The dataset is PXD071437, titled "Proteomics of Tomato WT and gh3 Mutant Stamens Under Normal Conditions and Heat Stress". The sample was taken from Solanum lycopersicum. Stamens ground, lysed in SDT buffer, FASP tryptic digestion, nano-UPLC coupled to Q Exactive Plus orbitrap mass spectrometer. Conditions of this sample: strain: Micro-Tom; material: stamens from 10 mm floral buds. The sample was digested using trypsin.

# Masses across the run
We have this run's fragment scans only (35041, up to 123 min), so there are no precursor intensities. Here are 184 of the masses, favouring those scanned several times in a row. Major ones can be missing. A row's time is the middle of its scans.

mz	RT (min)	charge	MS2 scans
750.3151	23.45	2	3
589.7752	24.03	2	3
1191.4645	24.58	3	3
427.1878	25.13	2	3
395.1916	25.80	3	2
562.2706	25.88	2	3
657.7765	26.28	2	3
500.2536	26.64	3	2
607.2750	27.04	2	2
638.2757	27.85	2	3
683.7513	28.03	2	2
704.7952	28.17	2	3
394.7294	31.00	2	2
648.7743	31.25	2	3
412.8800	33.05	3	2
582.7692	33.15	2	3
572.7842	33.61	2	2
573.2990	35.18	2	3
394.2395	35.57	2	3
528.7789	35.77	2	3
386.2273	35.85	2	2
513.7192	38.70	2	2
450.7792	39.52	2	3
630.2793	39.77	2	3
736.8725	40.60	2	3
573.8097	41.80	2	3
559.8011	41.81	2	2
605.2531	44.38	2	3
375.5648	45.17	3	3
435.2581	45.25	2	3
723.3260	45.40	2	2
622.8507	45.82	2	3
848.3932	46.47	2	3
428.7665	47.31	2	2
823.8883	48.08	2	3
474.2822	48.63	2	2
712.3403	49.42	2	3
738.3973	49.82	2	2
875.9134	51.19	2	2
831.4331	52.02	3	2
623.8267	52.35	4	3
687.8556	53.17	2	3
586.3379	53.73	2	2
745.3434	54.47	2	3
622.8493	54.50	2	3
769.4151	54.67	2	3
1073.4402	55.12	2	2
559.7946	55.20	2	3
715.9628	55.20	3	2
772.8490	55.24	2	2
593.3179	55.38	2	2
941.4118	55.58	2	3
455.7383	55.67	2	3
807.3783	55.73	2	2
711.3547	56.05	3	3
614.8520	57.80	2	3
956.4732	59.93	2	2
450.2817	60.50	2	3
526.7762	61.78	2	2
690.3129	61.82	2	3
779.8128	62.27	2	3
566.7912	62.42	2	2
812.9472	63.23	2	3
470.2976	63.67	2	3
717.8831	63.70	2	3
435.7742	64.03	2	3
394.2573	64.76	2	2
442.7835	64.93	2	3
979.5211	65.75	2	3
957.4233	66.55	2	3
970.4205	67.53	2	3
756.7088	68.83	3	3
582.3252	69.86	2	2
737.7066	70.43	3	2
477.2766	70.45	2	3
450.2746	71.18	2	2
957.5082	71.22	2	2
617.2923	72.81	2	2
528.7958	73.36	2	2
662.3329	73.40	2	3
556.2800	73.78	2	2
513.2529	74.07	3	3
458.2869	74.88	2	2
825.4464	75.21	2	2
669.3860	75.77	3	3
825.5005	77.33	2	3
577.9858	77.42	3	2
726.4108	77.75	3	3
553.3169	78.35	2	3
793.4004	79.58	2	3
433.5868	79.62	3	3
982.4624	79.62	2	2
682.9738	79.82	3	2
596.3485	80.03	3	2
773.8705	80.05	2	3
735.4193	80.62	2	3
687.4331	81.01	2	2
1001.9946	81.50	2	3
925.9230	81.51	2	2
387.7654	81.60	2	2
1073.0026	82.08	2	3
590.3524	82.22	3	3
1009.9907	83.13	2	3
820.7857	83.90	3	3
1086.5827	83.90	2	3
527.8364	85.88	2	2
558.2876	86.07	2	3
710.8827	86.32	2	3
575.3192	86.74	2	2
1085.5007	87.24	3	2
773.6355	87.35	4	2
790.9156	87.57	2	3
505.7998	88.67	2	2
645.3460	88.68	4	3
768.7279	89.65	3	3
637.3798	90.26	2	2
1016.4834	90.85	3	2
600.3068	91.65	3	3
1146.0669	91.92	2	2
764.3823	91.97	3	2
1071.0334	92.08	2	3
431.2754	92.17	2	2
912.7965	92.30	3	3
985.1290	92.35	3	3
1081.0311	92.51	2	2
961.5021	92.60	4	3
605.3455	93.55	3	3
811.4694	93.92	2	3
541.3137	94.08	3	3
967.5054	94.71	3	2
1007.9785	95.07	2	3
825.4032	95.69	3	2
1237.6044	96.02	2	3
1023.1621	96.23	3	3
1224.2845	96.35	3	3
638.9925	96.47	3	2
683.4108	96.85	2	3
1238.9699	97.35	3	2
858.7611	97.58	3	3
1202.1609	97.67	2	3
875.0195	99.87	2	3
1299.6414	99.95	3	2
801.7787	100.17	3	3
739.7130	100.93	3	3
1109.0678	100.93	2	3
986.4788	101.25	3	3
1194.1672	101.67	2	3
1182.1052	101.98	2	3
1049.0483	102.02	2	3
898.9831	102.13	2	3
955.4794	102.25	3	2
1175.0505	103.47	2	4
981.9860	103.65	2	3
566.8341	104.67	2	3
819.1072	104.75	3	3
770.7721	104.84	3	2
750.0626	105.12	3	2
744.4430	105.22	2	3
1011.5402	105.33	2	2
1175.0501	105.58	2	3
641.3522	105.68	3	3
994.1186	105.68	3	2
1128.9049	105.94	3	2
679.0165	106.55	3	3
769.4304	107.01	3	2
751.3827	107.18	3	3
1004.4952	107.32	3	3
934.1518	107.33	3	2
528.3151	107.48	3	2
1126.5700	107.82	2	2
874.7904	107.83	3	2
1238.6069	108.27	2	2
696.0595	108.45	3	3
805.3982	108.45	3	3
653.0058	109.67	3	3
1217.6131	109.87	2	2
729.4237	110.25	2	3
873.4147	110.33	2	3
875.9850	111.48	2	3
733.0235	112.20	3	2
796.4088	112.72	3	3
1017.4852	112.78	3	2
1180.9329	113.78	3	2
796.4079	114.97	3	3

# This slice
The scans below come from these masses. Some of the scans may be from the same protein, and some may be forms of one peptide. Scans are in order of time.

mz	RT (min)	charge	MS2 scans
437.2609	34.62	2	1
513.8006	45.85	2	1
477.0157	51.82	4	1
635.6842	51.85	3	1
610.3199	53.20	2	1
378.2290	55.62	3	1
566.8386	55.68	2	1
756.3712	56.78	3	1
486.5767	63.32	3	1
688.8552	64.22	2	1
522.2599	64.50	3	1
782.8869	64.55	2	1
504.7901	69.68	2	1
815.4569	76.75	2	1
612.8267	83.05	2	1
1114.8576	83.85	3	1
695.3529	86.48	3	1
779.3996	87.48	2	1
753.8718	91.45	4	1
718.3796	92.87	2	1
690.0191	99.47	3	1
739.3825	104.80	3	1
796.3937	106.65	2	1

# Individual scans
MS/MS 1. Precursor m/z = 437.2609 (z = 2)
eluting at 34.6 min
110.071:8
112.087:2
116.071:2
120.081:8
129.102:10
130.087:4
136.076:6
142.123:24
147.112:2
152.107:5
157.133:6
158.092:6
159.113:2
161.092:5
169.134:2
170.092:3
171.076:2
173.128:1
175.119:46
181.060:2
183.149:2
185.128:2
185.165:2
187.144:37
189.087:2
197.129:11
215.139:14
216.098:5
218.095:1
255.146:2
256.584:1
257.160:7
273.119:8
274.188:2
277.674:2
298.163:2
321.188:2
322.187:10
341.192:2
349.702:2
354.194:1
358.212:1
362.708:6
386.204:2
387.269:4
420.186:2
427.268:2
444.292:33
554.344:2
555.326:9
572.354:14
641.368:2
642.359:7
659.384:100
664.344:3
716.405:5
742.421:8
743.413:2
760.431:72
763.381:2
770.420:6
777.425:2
Peak labels: 659.384 [y6], 760.431 [y7], 175.119 [y1], 187.144 [a2], 444.292 [y4], 572.354 [y5], 215.139 [b2], 197.129 [b2-18], 555.326 [y5-17], 273.119 [int. SQG], 742.421 [y7-18], 257.160 [y2-17], 642.359 [y6-17], 158.092 [y1-17], 161.092 [int. TS-28], 216.098 [int. SQ], 387.269 [y3], 274.188 [y2], 171.076 [int. TS-18], 189.087 [int. TS], 427.268 [y4-17], 321.188 [y6-18^2], 112.087 [immonium R-17], 641.368 [y6-18], 386.204 [int. SQGL]
Proposed peptide: ITSQGLVR
Certainty: 0.99

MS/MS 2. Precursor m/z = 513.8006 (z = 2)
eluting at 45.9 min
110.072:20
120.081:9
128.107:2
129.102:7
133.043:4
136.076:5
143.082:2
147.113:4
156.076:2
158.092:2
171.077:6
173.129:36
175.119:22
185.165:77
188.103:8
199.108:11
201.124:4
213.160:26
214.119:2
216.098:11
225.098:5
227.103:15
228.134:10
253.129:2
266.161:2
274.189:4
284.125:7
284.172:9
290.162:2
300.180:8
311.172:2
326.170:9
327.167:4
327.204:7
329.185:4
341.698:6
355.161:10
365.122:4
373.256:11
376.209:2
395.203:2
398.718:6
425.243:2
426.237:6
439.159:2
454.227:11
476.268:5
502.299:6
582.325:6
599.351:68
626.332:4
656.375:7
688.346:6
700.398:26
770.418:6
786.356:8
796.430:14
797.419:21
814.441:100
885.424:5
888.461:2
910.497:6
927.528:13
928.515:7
Peak labels: 814.441 [y7], 185.165 [a2], 599.351 [y5], 700.398 [y6], 213.160 [b2], 175.119 [y1], 797.419 [y7-17], 227.103 [int. PE], 796.430 [y7-18], 927.528 [y8], 216.098 [int. NT], 373.256 [y3], 199.108 [int. TP], 228.134 [int. LN], 326.170 [int. PEV], 300.180 [y5^2], 188.103 [int. NT-28], 327.204 [b3], 582.325 [y5-17], 502.299 [y4], 426.237 [int. LNTP], 398.718 [y7-18^2], 341.698 [y6-18^2], 910.497 [y8-17], 329.185 [int. LNT], 274.189 [y2], 158.092 [y1-17], 311.172 [int. LNT-18], 425.243 [int. PEVV]
Proposed peptide: VLNTPEVVR
Certainty: 0.99

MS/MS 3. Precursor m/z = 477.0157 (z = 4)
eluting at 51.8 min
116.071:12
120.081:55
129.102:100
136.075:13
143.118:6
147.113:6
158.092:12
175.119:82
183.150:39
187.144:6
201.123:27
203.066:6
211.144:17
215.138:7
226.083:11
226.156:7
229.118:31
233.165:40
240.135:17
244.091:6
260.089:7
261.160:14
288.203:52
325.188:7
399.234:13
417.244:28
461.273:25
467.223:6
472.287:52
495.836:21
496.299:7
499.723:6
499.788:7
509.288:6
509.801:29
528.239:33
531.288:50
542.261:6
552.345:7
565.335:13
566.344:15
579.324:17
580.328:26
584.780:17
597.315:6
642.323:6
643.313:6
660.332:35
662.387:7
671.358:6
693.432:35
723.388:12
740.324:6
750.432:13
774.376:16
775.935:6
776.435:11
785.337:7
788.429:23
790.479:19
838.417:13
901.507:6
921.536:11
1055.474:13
Peak labels: 175.119 [y1], 288.203 [y2], 531.288 [y4], 660.332 [y5], 229.118 [b2], 509.801 [b9^2], 417.244 [y3], 201.123 [a2], 461.273 [b8^2], 774.376 [y6], 566.344 [b10^2], 399.234 [y3-18], 565.335 [b5-17], 158.092 [y1-17], 921.536 [b8], 662.387 [b6-17], 325.188 [int. PIN], 642.323 [y5-18]
Proposed peptide: VEKPKPELPINENEIR
Certainty: 0.99

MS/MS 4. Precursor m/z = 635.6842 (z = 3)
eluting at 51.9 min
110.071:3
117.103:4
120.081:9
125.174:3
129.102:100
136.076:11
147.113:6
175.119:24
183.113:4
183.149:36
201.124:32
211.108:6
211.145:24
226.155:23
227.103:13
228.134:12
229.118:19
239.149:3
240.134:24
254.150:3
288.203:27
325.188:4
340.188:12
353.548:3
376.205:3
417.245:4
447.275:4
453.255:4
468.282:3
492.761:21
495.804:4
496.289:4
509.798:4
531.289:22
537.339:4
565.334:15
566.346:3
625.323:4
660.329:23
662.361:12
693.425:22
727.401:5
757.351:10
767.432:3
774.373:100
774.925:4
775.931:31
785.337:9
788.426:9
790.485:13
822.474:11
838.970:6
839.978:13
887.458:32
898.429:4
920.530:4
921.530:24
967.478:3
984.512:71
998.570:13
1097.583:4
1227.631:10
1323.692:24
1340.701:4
Same neutral mass as scan 3, in a different charge state and at about the same time. Shared peaks include scan 3's b9^2, b10^2, y1, y2, y3, y4, y5 and y6.
Peak labels: 774.373 [y6], 984.512 [y8], 183.149 [int. LP-28], 887.458 [y7], 201.124 [a2], 288.203 [y2], 211.145 [int. LP], 175.119 [y1], 1323.692 [y11], 660.329 [y5], 226.155 [int. KP], 531.289 [y4], 492.761 [y8^2], 229.118 [b2], 565.334 [b5-17], 227.103 [int. PE], 340.188 [b3-17], 228.134 [int. IN], 757.351 [y6-17], 838.970 [y14^2], 211.108 [b2-18], 509.798 [b9^2], 774.925 [y13^2], 417.245 [y3], 325.188 [int. PIN], 967.478 [y8-17], 566.346 [b10^2], 468.282 [int. KPEL]
Proposed peptide: VEKPKPELPINENEIR
Certainty: 0.99

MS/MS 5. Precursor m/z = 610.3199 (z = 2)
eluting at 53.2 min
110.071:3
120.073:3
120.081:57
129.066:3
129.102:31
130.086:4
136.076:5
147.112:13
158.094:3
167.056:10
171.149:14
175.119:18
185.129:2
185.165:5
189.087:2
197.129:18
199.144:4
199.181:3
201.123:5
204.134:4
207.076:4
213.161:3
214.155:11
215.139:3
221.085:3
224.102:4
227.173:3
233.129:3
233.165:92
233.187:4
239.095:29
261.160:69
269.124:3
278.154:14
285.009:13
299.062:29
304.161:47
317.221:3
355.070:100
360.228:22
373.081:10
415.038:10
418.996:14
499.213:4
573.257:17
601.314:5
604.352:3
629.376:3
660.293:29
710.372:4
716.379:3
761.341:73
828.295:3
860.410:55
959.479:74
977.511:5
Peak labels: 233.165 [a2], 959.479 [y9], 761.341 [y7], 261.160 [b2], 120.081 [immonium F], 860.410 [y8], 304.161 [y2], 660.293 [y6], 360.228 [b3], 175.119 [y1], 573.257 [y5], 171.149 [int. VV-28], 601.314 [p-18^2], 185.165 [int. IV-28], 201.123 [int. VT], 199.144 [int. VV], 499.213 [y4-17], 158.094 [y1-17], 213.161 [int. IV], 189.087 [int. TS]
Proposed peptide: FIVVTSGPDER
Certainty: 0.99

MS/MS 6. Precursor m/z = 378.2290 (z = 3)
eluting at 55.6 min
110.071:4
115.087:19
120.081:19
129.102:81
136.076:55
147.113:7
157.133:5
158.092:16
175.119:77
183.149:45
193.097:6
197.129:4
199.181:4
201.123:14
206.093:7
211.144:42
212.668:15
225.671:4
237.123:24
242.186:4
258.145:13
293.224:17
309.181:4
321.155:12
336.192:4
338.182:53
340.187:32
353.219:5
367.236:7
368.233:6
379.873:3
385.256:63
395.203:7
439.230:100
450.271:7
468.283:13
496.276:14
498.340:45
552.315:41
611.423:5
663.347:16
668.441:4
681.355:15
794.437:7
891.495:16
Peak labels: 439.230 [y3], 175.119 [y1], 136.076 [immonium Y], 338.182 [y2], 183.149 [int. PL-28], 211.144 [int. PL], 552.315 [y4], 340.187 [int. PLE], 663.347 [y5-18], 158.092 [y1-17], 891.495 [y7], 681.355 [y5], 468.283 [int. KPLE], 321.155 [y2-17], 794.437 [y6], 242.186 [b2]
Proposed peptide: LKPLELTYR
Certainty: 0.99

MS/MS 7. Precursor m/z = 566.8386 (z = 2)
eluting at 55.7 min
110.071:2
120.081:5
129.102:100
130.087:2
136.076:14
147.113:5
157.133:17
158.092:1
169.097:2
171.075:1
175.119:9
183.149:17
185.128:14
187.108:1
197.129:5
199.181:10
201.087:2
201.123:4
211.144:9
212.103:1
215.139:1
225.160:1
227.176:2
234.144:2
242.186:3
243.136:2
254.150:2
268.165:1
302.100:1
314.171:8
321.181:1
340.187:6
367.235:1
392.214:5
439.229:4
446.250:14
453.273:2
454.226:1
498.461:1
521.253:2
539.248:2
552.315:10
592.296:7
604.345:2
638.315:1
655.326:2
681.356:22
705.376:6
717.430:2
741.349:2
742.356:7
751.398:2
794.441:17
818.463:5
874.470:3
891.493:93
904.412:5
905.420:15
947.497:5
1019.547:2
Same neutral mass as scan 6, at another charge and at about the same time. Shared peaks include that scan's b2, y1, y3, y4, y5, y6 and y7.
Peak labels: 891.493 [y7], 681.356 [y5], 794.441 [y6], 446.250 [y7^2], 136.076 [immonium Y], 552.315 [y4], 175.119 [y1], 340.187 [int. PLE], 439.229 [y3], 242.186 [b2], 874.470 [y7-17], 453.273 [int. PLEL], 225.160 [b2-17], 158.092 [y1-17]
Proposed peptide: LKPLELTYR
Certainty: 0.99
Probably co-isolated: LAEILAEASSK [z=2] - 147.113 [y1], 185.128 [b2], 234.144 [y2], 314.171 [b3], 392.214 [y4], 521.253 [y5], 592.296 [y6], 705.376 [y7], 818.463 [y8]

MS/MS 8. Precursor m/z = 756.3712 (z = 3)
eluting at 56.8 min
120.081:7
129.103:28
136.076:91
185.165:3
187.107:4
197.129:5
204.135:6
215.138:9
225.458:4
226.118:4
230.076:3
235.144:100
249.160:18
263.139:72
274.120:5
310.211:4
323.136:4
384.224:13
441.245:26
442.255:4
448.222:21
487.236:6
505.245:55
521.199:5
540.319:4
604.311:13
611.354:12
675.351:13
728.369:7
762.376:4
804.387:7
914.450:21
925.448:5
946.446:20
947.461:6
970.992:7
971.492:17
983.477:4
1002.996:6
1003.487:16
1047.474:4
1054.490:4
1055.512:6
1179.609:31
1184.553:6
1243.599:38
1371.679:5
Peak labels: 235.144 [a2], 136.076 [immonium Y], 263.139 [b2], 505.245 [y5], 1243.599 [y12], 129.103 [y1-18], 441.245 [y5-64], 914.450 [y18-64^2], 448.222 [y4], 946.446 [y18^2], 971.492 [y19-64^2 iso1], 384.224 [y4-64], 604.311 [y6], 675.351 [y7], 611.354 [y7-64], 120.081 [immonium F], 970.992 [y19-64^2], 804.387 [y8], 1002.996 [y19^2], 204.135 [y2], 197.129 [int. PV], 1371.679 [y13], 1047.474 [y10], 983.477 [y10-64], 187.107 [y2-17], 230.076 [int. ND]
Proposed peptide: VYIGSFNDKPVNEEAVGPM[Oxidation]GK
Certainty: 0.99

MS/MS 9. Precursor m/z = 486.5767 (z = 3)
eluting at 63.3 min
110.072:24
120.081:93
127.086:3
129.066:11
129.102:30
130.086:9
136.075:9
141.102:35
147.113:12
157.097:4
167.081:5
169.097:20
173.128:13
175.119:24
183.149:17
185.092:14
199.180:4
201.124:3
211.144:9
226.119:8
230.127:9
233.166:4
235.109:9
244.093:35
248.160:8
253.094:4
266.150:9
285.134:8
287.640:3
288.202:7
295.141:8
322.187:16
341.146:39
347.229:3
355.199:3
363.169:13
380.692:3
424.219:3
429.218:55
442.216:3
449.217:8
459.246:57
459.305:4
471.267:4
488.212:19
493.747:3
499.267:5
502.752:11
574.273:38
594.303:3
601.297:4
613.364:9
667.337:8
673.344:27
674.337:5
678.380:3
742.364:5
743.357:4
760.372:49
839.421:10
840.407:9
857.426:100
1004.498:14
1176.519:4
Peak labels: 857.426 [y7], 120.081 [immonium F], 459.246 [y3], 429.218 [y7^2], 760.372 [y6], 341.146 [int. PAGD], 574.273 [y4], 141.102 [int. PA-28], 244.093 [int. AGD], 673.344 [y5], 175.119 [y1], 110.072 [immonium H], 169.097 [int. PA], 488.212 [int. PAGDF], 183.149 [a2], 322.187 [y2], 1004.498 [y8], 185.092 [int. PS], 502.752 [y8^2], 129.066 [int. AG], 839.421 [y7-18], 211.144 [b2], 230.127 [y3^2], 840.407 [y7-17], 226.119 [int. PAG], 285.134 [int. HF], 742.364 [y6-18], 167.081 [int. PS-18], 601.297 [b6], 157.097 [int. PS-28], 253.094 [int. DH], 493.747 [y8-18^2], 287.640 [y4^2], 380.692 [y6^2], 442.216 [y3-17]
Proposed peptide: LPAGDFPSVDHFR
Certainty: 0.99

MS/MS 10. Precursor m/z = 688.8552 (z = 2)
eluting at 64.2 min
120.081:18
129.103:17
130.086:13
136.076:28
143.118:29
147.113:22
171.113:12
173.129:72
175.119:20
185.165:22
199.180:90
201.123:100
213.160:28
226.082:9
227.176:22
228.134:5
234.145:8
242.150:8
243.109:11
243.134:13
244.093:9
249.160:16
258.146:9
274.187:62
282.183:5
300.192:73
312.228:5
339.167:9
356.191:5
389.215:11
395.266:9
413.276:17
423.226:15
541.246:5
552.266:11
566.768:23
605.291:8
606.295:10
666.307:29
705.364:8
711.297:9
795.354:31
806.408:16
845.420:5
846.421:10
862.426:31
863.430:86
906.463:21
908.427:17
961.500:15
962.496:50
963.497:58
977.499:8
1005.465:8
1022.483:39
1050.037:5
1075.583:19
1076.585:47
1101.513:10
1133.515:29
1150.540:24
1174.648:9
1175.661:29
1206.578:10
Peak labels: 199.180 [a2], 1022.483 [y8], 795.354 [y6], 666.307 [y5], 1133.515 [y9-17], 1150.540 [y9], 566.768 [y9-18^2], 227.176 [b2], 147.113 [y1], 120.081 [immonium F], 129.103 [y1-18], 908.427 [y7], 423.226 [y3], 130.086 [y1-17], 552.266 [y4], 258.146 [y2-18], 1005.465 [y8-17], 356.191 [int. IQN]
Proposed peptide: LIQNLENEFEK
Certainty: 0.99
Probably co-isolated: TVVLVGTVTDDVR [z=2] - 175.119 [y1], 201.123 [b2], 274.187 [y2], 300.192 [b3], 389.215 [y3], 413.276 [b4], 605.291 [y5], 862.426 [y8], 961.500 [y9]

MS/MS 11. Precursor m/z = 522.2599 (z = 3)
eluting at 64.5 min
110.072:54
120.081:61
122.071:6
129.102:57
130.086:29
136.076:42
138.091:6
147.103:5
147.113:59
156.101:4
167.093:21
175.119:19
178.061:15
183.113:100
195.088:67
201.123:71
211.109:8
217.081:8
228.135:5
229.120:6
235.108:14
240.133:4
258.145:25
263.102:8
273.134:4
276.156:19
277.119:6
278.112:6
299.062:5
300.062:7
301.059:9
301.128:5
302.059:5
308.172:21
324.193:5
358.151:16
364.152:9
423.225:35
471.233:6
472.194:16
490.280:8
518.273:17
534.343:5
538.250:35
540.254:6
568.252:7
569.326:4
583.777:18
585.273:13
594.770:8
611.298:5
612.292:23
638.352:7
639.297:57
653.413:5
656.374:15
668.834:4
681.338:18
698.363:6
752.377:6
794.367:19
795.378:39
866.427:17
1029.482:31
Peak labels: 201.123 [a2], 195.088 [int. GH], 120.081 [immonium F], 147.113 [y1], 639.297 [y5], 129.102 [y1-18], 110.072 [immonium H], 136.076 [immonium Y], 795.378 [b7-18], 538.250 [y4], 423.225 [y3], 1029.482 [y8], 130.086 [y1-17], 258.145 [y2-18], 612.292 [y10^2], 308.172 [int. LGH], 167.093 [int. GH-28], 276.156 [y2], 681.338 [b6-18], 583.777 [y9^2], 518.273 [b5-18], 866.427 [y7], 358.151 [int. GHY], 472.194 [int. GHYN], 235.108 [int. DF-28], 364.152 [int. TDF], 263.102 [int. DF], 217.081 [int. TD], 211.109 [b2-18], 752.377 [y6], 471.233 [int. LGHY], 278.112 [int. YN], 277.119 [int. FE], 229.120 [b2], 228.135 [int. NI], 301.128 [int. HY], 324.193 [b3-18], 668.834 [y11^2], 273.134 [int. HY-28]
Proposed peptide: EVLGHYNITDFEK
Certainty: 0.99

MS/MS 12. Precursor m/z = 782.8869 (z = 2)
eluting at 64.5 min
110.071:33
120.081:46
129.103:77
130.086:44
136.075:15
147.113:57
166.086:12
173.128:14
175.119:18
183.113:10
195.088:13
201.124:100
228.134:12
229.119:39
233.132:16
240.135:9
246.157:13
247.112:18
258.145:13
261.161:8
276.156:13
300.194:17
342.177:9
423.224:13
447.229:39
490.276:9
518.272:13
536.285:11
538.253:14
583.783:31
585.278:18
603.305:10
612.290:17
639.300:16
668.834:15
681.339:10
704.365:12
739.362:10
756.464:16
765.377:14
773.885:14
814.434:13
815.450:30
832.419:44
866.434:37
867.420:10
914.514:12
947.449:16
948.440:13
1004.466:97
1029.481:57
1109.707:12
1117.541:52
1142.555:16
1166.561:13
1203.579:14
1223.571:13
The same neutral mass as scan 11, in a different charge state and at about the same time. The peaks in common include scan 11's y3, y4, y5, y7, y8, y9^2, y10^2 and y11^2.
Peak labels: 201.124 [a2], 129.103 [y1-18], 147.113 [y1], 1029.481 [y8], 120.081 [immonium F], 130.086 [y1-17], 229.119 [b2], 866.434 [y7], 110.071 [immonium H], 583.783 [y9^2], 612.290 [y10^2], 639.300 [y5], 1142.555 [b10], 136.075 [immonium Y], 668.834 [y11^2], 773.885 [p-18^2], 538.253 [y4], 195.088 [int. GH], 423.224 [y3], 518.272 [b5-18], 258.145 [y2-18], 1166.561 [y9], 276.156 [y2], 1223.571 [y10], 228.134 [int. NI], 536.285 [b5], 681.339 [b6-18]
Proposed peptide: EVLGHYNITDFEK
Certainty: 0.99

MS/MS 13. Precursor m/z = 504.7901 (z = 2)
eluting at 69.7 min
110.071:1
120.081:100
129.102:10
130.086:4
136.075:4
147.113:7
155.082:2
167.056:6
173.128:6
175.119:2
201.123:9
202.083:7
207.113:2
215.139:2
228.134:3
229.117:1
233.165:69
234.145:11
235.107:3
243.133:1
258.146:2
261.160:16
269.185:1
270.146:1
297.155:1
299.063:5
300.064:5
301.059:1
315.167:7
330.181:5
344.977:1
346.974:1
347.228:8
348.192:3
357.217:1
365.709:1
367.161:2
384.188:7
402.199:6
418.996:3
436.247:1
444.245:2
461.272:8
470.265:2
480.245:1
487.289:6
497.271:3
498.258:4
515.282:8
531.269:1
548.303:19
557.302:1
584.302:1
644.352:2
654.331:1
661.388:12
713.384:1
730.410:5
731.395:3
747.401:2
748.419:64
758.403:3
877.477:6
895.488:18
Peak labels: 120.081 [immonium F], 233.165 [a2], 748.419 [y7], 548.303 [b5], 895.488 [y8], 261.160 [b2], 661.388 [y6], 234.145 [y2], 129.102 [y1-18], 201.123 [int. SL], 461.272 [b4], 347.228 [y3], 202.083 [int. SN], 315.167 [int. LSN], 147.113 [y1], 402.199 [int. SLSN], 173.128 [int. SL-28], 877.477 [y8-18], 330.181 [b3-18], 730.410 [y7-18], 130.086 [y1-17], 731.395 [y7-17], 348.192 [b3], 228.134 [int. NL], 235.107 [int. FS], 758.403 [b7-17], 207.113 [int. FS-28], 444.245 [y4-17], 297.155 [int. LSN-18], 365.709 [y7-18^2]
Proposed peptide: LFSLSNLSK
Certainty: 0.99

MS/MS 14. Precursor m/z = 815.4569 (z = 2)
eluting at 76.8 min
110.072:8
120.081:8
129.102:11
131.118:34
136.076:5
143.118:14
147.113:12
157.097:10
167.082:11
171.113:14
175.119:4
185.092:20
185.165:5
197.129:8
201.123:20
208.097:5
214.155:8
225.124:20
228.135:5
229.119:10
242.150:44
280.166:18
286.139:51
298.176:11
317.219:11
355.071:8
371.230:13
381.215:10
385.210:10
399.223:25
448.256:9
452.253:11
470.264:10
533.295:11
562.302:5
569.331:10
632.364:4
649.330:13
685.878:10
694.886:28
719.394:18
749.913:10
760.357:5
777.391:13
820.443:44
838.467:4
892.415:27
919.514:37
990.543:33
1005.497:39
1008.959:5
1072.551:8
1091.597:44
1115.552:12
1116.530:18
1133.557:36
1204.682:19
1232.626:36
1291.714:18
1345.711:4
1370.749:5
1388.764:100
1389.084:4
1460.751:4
Peak labels: 1388.764 [y14], 286.139 [int. DGL], 242.150 [b2], 820.443 [y8], 1091.597 [y11], 919.514 [y9], 990.543 [y10], 694.886 [y14^2], 399.223 [int. PSLT], 185.092 [int. PS], 225.124 [b2-17], 201.123 [int. SL], 1204.682 [y12], 719.394 [y7], 280.166 [int. PSL-18], 1291.714 [y13], 171.113 [int. AV], 143.118 [int. AV-28], 147.113 [y1], 317.219 [y3], 533.295 [y5], 129.102 [y1-18], 167.082 [int. PS-18], 298.176 [int. PSL], 157.097 [int. PS-28], 749.913 [y15-18^2], 569.331 [int. PSLTAV], 685.878 [y14-18^2], 470.264 [int. PSLTA], 214.155 [a2], 1370.749 [y14-18], 632.364 [y6]
Proposed peptide: IQPSLTAVTSVTDGLK
Certainty: 0.99

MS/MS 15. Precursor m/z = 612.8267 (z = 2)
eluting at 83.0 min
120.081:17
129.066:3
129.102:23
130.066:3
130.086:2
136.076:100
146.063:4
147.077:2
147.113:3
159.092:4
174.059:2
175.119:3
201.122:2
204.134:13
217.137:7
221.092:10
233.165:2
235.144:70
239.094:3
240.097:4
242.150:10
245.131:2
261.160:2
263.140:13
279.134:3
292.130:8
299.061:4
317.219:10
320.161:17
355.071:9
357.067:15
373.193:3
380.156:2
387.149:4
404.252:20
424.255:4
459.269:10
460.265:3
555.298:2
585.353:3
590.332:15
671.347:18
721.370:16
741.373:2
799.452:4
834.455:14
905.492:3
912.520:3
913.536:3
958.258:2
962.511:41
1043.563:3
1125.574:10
Peak labels: 136.076 [immonium Y], 235.144 [a2], 962.511 [y9], 129.102 [y1-18], 404.252 [y4], 320.161 [b3], 721.370 [y6], 590.332 [y5], 834.455 [y7], 204.134 [y2], 263.140 [b2], 242.150 [int. GAL], 1125.574 [y10], 317.219 [y3], 221.092 [int. YG], 292.130 [int. YGA], 159.092 [immonium W], 905.492 [y8], 147.113 [y1], 129.066 [int. GA], 373.193 [int. GALM], 130.086 [y1-17], 201.122 [int. SL], 245.131 [b2-18]
Proposed peptide: VYGALMWSLGK
Certainty: 0.99

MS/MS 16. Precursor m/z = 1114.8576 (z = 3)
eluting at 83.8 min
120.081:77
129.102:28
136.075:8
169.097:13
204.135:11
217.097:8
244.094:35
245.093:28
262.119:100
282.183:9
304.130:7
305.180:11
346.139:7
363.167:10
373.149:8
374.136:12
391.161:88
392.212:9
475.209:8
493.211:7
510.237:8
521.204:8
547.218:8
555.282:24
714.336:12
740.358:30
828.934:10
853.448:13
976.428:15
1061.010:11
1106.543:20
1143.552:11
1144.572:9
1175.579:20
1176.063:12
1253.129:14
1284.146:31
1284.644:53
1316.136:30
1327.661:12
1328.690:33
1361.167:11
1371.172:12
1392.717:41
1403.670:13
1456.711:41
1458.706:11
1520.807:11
Peak labels: 262.119 [b2], 391.161 [b3], 120.081 [immonium F], 1284.644 [y24-64^2 iso1], 1392.717 [y13-64], 1456.711 [y13], 244.094 [int. NE], 1284.146 [y24-64^2], 1316.136 [y24^2], 740.358 [y7], 129.102 [y1-18], 245.093 [b2-17], 555.282 [y5], 976.428 [b9-17], 169.097 [int. PA], 853.448 [y8], 374.136 [b3-17], 1520.807 [y14-64], 204.135 [y2], 305.180 [y3], 363.167 [a3], 392.212 [y4], 282.183 [int. PAL], 521.204 [b4-17], 136.075 [immonium Y], 373.149 [b3-18]
Proposed peptide: FNEFSSPALTESDFDAKPM[Oxidation]VM[Oxidation]LLGQYSTGK
Certainty: 0.90

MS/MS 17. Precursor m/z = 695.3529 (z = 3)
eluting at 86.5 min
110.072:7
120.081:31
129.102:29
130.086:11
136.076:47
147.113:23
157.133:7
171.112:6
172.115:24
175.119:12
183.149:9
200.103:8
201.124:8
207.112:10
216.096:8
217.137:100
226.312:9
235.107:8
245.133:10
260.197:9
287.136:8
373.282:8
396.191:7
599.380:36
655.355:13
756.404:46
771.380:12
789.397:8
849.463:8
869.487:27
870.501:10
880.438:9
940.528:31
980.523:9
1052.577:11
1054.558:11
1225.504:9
Peak labels: 217.137 [a2], 599.380 [y5], 129.102 [y1-18], 147.113 [y1], 771.380 [y13^2], 130.086 [y1-17], 245.133 [b2], 260.197 [y2], 373.282 [y3], 110.072 [immonium H]
Proposed peptide: MIQAVDDM[Oxidation]LSHDIPELLK
Certainty: 0.90
Probably co-isolated: YATNAITSFVFR [z=2] - 175.119 [y1], 235.107 [b2], 655.355 [y5], 756.404 [y6], 869.487 [y7], 940.528 [y8]

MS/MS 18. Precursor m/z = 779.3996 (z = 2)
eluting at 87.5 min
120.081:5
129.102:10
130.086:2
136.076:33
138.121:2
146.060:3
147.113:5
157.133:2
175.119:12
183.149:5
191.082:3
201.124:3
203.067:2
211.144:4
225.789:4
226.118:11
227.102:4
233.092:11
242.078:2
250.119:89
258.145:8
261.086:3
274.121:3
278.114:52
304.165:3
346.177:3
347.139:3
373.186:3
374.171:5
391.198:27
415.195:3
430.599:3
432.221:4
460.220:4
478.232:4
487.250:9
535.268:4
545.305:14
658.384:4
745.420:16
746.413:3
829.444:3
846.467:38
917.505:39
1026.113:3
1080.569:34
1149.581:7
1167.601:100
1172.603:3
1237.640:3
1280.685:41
Peak labels: 1167.601 [y10], 250.119 [a2], 278.114 [b2], 1280.685 [y11], 917.505 [y8], 846.467 [y7], 1080.569 [y9], 136.076 [immonium Y], 391.198 [b3], 745.420 [y6], 545.305 [y4], 175.119 [y1], 1149.581 [y10-18], 374.171 [b3-17], 658.384 [y5], 460.220 [b4-18], 432.221 [y3], 478.232 [b4], 201.124 [int. IS], 304.165 [y2], 373.186 [b3-18], 829.444 [y7-17], 415.195 [y3-17], 261.086 [b2-17]
Proposed peptide: NYISYATSLLQER
Certainty: 0.99

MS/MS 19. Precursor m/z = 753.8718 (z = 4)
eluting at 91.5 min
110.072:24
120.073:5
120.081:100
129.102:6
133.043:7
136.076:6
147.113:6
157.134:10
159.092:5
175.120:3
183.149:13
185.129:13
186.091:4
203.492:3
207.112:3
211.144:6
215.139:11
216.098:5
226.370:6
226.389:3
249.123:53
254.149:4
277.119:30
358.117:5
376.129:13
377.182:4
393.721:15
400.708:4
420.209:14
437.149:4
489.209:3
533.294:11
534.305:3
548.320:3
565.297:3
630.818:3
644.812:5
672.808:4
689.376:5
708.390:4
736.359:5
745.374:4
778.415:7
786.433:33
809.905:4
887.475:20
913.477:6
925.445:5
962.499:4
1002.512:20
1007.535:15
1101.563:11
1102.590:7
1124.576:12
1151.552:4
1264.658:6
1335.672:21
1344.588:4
Peak labels: 120.081 [immonium F], 249.123 [a2], 786.433 [y8], 277.119 [b2], 110.072 [immonium H], 1335.672 [y13], 887.475 [y9], 1002.512 [y10], 1007.535 [y19^2], 393.721 [y8^2], 420.209 [y4], 376.129 [int. C[Carbamidomethyl]SQ], 183.149 [int. LP-28], 1124.576 [y21^2], 1101.563 [y11], 533.294 [y5], 133.043 [immonium C(cam)], 129.102 [y1-18], 147.113 [y1], 211.144 [int. LP], 216.098 [int. SQ], 358.117 [int. C[Carbamidomethyl]SQ-18], 689.376 [y7], 437.149 [b3], 254.149 [int. PGV], 548.320 [int. PHSLL], 489.209 [int. C[Carbamidomethyl]SQL]
Proposed peptide: FEC[Carbamidomethyl]SQLPHSLLDHISFVDTPGVLSGEK
Certainty: 0.99

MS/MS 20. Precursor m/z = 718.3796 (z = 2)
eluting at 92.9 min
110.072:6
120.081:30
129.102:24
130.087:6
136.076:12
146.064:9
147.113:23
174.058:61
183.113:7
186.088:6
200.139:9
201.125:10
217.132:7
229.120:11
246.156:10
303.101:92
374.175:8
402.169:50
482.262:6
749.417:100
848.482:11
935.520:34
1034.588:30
Peak labels: 749.417 [y7], 303.101 [b2], 174.058 [b1], 402.169 [b3], 935.520 [y9], 1034.588 [y10], 120.081 [immonium F], 129.102 [y1-18], 147.113 [y1], 848.482 [y8], 229.120 [int. EV], 201.125 [int. EV-28], 146.064 [a1], 374.175 [a3], 482.262 [y4], 130.087 [y1-17]
Proposed peptide: [Acetyl]-MEVVSVPVASFTK
Certainty: 0.99

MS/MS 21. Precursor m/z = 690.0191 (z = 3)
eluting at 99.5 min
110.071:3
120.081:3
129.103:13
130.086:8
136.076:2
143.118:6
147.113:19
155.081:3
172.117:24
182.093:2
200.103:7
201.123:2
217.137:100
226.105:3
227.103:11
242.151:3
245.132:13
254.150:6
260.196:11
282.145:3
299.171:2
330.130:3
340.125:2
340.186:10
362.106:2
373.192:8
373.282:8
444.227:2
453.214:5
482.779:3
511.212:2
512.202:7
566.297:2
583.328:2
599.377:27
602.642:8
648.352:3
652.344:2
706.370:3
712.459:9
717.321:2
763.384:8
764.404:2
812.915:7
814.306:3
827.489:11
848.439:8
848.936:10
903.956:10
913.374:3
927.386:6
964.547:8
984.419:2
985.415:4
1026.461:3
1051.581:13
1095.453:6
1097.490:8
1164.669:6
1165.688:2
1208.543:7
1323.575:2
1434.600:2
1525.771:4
Relative to scan 17, the neutral mass is about 16.00 Da lighter. The peaks in common include scan 17's b2, y1, y2, y3 and y5. Shifted by that mass, divided by the ion's charge: that scan's y13^2 to 763.384.
Peak labels: 217.137 [a2], 599.377 [y5], 147.113 [y1], 1051.581 [y9], 245.132 [b2], 129.103 [y1-18], 227.103 [int. PE], 260.196 [y2], 827.489 [y7], 903.956 [y16-17^2], 340.186 [int. IPE], 848.936 [y15^2 iso1], 712.459 [y6], 964.547 [y8], 373.282 [y3], 373.192 [b3], 763.384 [y13^2], 130.086 [y1-17], 848.439 [y15^2], 200.103 [int. QA], 812.915 [y14^2], 1164.669 [y10], 1525.771 [y13], 648.352 [y11^2], 482.779 [y8^2], 242.151 [int. IQ], 330.130 [int. VDD], 110.071 [immonium H], 340.125 [int. SHD], 299.171 [int. QAV], 201.123 [int. LS], 444.227 [b4]
Proposed peptide: MIQAVDDMLSHDIPELLK
Certainty: 0.99

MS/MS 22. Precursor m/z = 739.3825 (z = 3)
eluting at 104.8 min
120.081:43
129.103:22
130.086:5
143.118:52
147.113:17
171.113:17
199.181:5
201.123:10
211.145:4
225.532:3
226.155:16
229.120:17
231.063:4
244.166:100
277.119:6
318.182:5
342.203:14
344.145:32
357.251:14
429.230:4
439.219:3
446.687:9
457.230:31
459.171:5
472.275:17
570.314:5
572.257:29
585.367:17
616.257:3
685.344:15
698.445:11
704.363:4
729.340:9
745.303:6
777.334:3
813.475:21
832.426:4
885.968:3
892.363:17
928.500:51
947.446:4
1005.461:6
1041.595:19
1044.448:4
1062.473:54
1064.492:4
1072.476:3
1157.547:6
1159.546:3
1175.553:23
Peak labels: 244.166 [y2], 1062.473 [b9], 143.118 [a2], 928.500 [y8], 120.081 [immonium F], 344.145 [int. DDL], 457.230 [int. DDLL], 1175.553 [b10], 129.103 [y1-18], 813.475 [y7], 1041.595 [y9], 171.113 [b2], 147.113 [y1], 229.120 [int. DL], 472.275 [y4], 585.367 [y5], 226.155 [y2-18], 342.203 [int. DLL], 357.251 [y3], 698.445 [y6], 201.123 [int. DL-28], 277.119 [int. FE], 1157.547 [b10-18], 130.086 [y1-17], 318.182 [b3], 832.426 [b7], 947.446 [b8], 704.363 [b6], 211.145 [int. IP], 231.063 [int. DD]
Proposed peptide: GLFEKEQDDLLDDLIDIPK
Certainty: 0.99

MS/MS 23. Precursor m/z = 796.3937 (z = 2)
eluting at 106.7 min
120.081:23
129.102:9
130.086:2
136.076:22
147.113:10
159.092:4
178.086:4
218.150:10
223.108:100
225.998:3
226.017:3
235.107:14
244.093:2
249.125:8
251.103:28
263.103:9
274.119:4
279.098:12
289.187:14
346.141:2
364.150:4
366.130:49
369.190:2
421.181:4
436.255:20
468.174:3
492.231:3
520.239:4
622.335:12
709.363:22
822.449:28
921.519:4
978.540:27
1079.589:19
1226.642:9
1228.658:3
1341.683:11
Peak labels: 223.108 [a2], 366.130 [b3], 822.449 [y7], 251.103 [b2], 978.540 [y9], 120.081 [immonium F], 709.363 [y6], 136.076 [immonium Y], 436.255 [y4], 1079.589 [y10], 289.187 [y3], 235.107 [int. DF-28], 279.098 [int. YD], 622.335 [y5], 1341.683 [y12], 147.113 [y1], 218.150 [y2], 263.103 [int. DF], 129.102 [y1-18], 249.125 [int. FT], 364.150 [int. DFT], 921.519 [y8], 159.092 [immonium W], 274.119 [int. SW], 130.086 [y1-17], 346.141 [int. DFT-18]
Proposed peptide: SYDFTGVISWFAAK
Certainty: 0.99

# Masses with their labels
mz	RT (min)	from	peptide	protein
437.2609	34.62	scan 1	ITSQGLVR	DNA/RNA-binding protein Alba-like domain-containing protein (A0A3Q7H2J5)
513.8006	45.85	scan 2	VLNTPEVVR	EH domain-containing protein 1-like (A0A3Q7JJG3)
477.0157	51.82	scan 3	VEKPKPELPINENEIR	DNA/RNA-binding protein Alba-like domain-containing protein (A0A3Q7H2J5)
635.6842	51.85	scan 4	VEKPKPELPINENEIR	DNA/RNA-binding protein Alba-like domain-containing protein (A0A3Q7H2J5)
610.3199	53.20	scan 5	FIVVTSGPDER	EH domain-containing protein 1-like (A0A3Q7JJG3)
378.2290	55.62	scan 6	LKPLELTYR	EH domain-containing protein 1-like (A0A3Q7JJG3)
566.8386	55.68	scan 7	LKPLELTYR	EH domain-containing protein 1-like (A0A3Q7JJG3)
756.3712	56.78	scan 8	VYIGSFNDKPVNEEAVGPM[Oxidation]GK	EH domain-containing protein 1-like (A0A3Q7JJG3)
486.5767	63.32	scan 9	LPAGDFPSVDHFR	EH domain-containing protein 1-like (A0A3Q7JJG3)
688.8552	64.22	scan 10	LIQNLENEFEK	EH domain-containing protein 1-like (A0A3Q7JJG3)
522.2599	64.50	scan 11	EVLGHYNITDFEK	EH domain-containing protein 1-like (A0A3Q7JJG3)
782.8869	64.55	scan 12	EVLGHYNITDFEK	EH domain-containing protein 1-like (A0A3Q7JJG3)
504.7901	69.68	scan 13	LFSLSNLSK	EH domain-containing protein 1-like (A0A3Q7JJG3)
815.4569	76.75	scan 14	IQPSLTAVTSVTDGLK	EH domain-containing protein 1-like (A0A3Q7JJG3)
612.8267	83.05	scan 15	VYGALMWSLGK	EH domain-containing protein 1-like (A0A3Q7JJG3)
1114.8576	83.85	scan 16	FNEFSSPALTESDFDAKPM[Oxidation]VM[Oxidation]LLGQYSTGK	EH domain-containing protein 1-like (A0A3Q7JJG3)
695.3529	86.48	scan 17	MIQAVDDM[Oxidation]LSHDIPELLK	EH domain-containing protein 1-like (A0A3Q7JJG3)
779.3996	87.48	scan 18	NYISYATSLLQER	DNA/RNA-binding protein Alba-like domain-containing protein (A0A3Q7H2J5)
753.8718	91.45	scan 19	FEC[Carbamidomethyl]SQLPHSLLDHISFVDTPGVLSGEK	EH domain-containing protein 1-like (A0A3Q7JJG3)
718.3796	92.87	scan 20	[Acetyl]-MEVVSVPVASFTK	EH domain-containing protein 1-like (A0A3Q7JJG3)
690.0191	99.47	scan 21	MIQAVDDMLSHDIPELLK	EH domain-containing protein 1-like (A0A3Q7JJG3)
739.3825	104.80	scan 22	GLFEKEQDDLLDDLIDIPK	EH domain-containing protein 1-like (A0A3Q7JJG3)
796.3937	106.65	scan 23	SYDFTGVISWFAAK	EH domain-containing protein 1-like (A0A3Q7JJG3)

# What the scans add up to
- Scans 1, 3, 4 and 18: 3 peptides of DNA/RNA-binding protein Alba-like domain-containing protein (A0A3Q7H2J5). These scans cover residues 310-346 of its 528 residues.
- Scans 2, 5, 6, 7, 8, 9, 10, 11, 12, 13, 14, 15, 16, 17, 19, 20, 21, 22 and 23: 16 peptides of EH domain-containing protein 1-like (A0A3Q7JJG3). These scans cover residues 1-13, 42-50, 152-167, 174-212, 238-248, 277-303, 309-322, 373-432, 476-486, 493-518 and 523-540 of its 547 residues.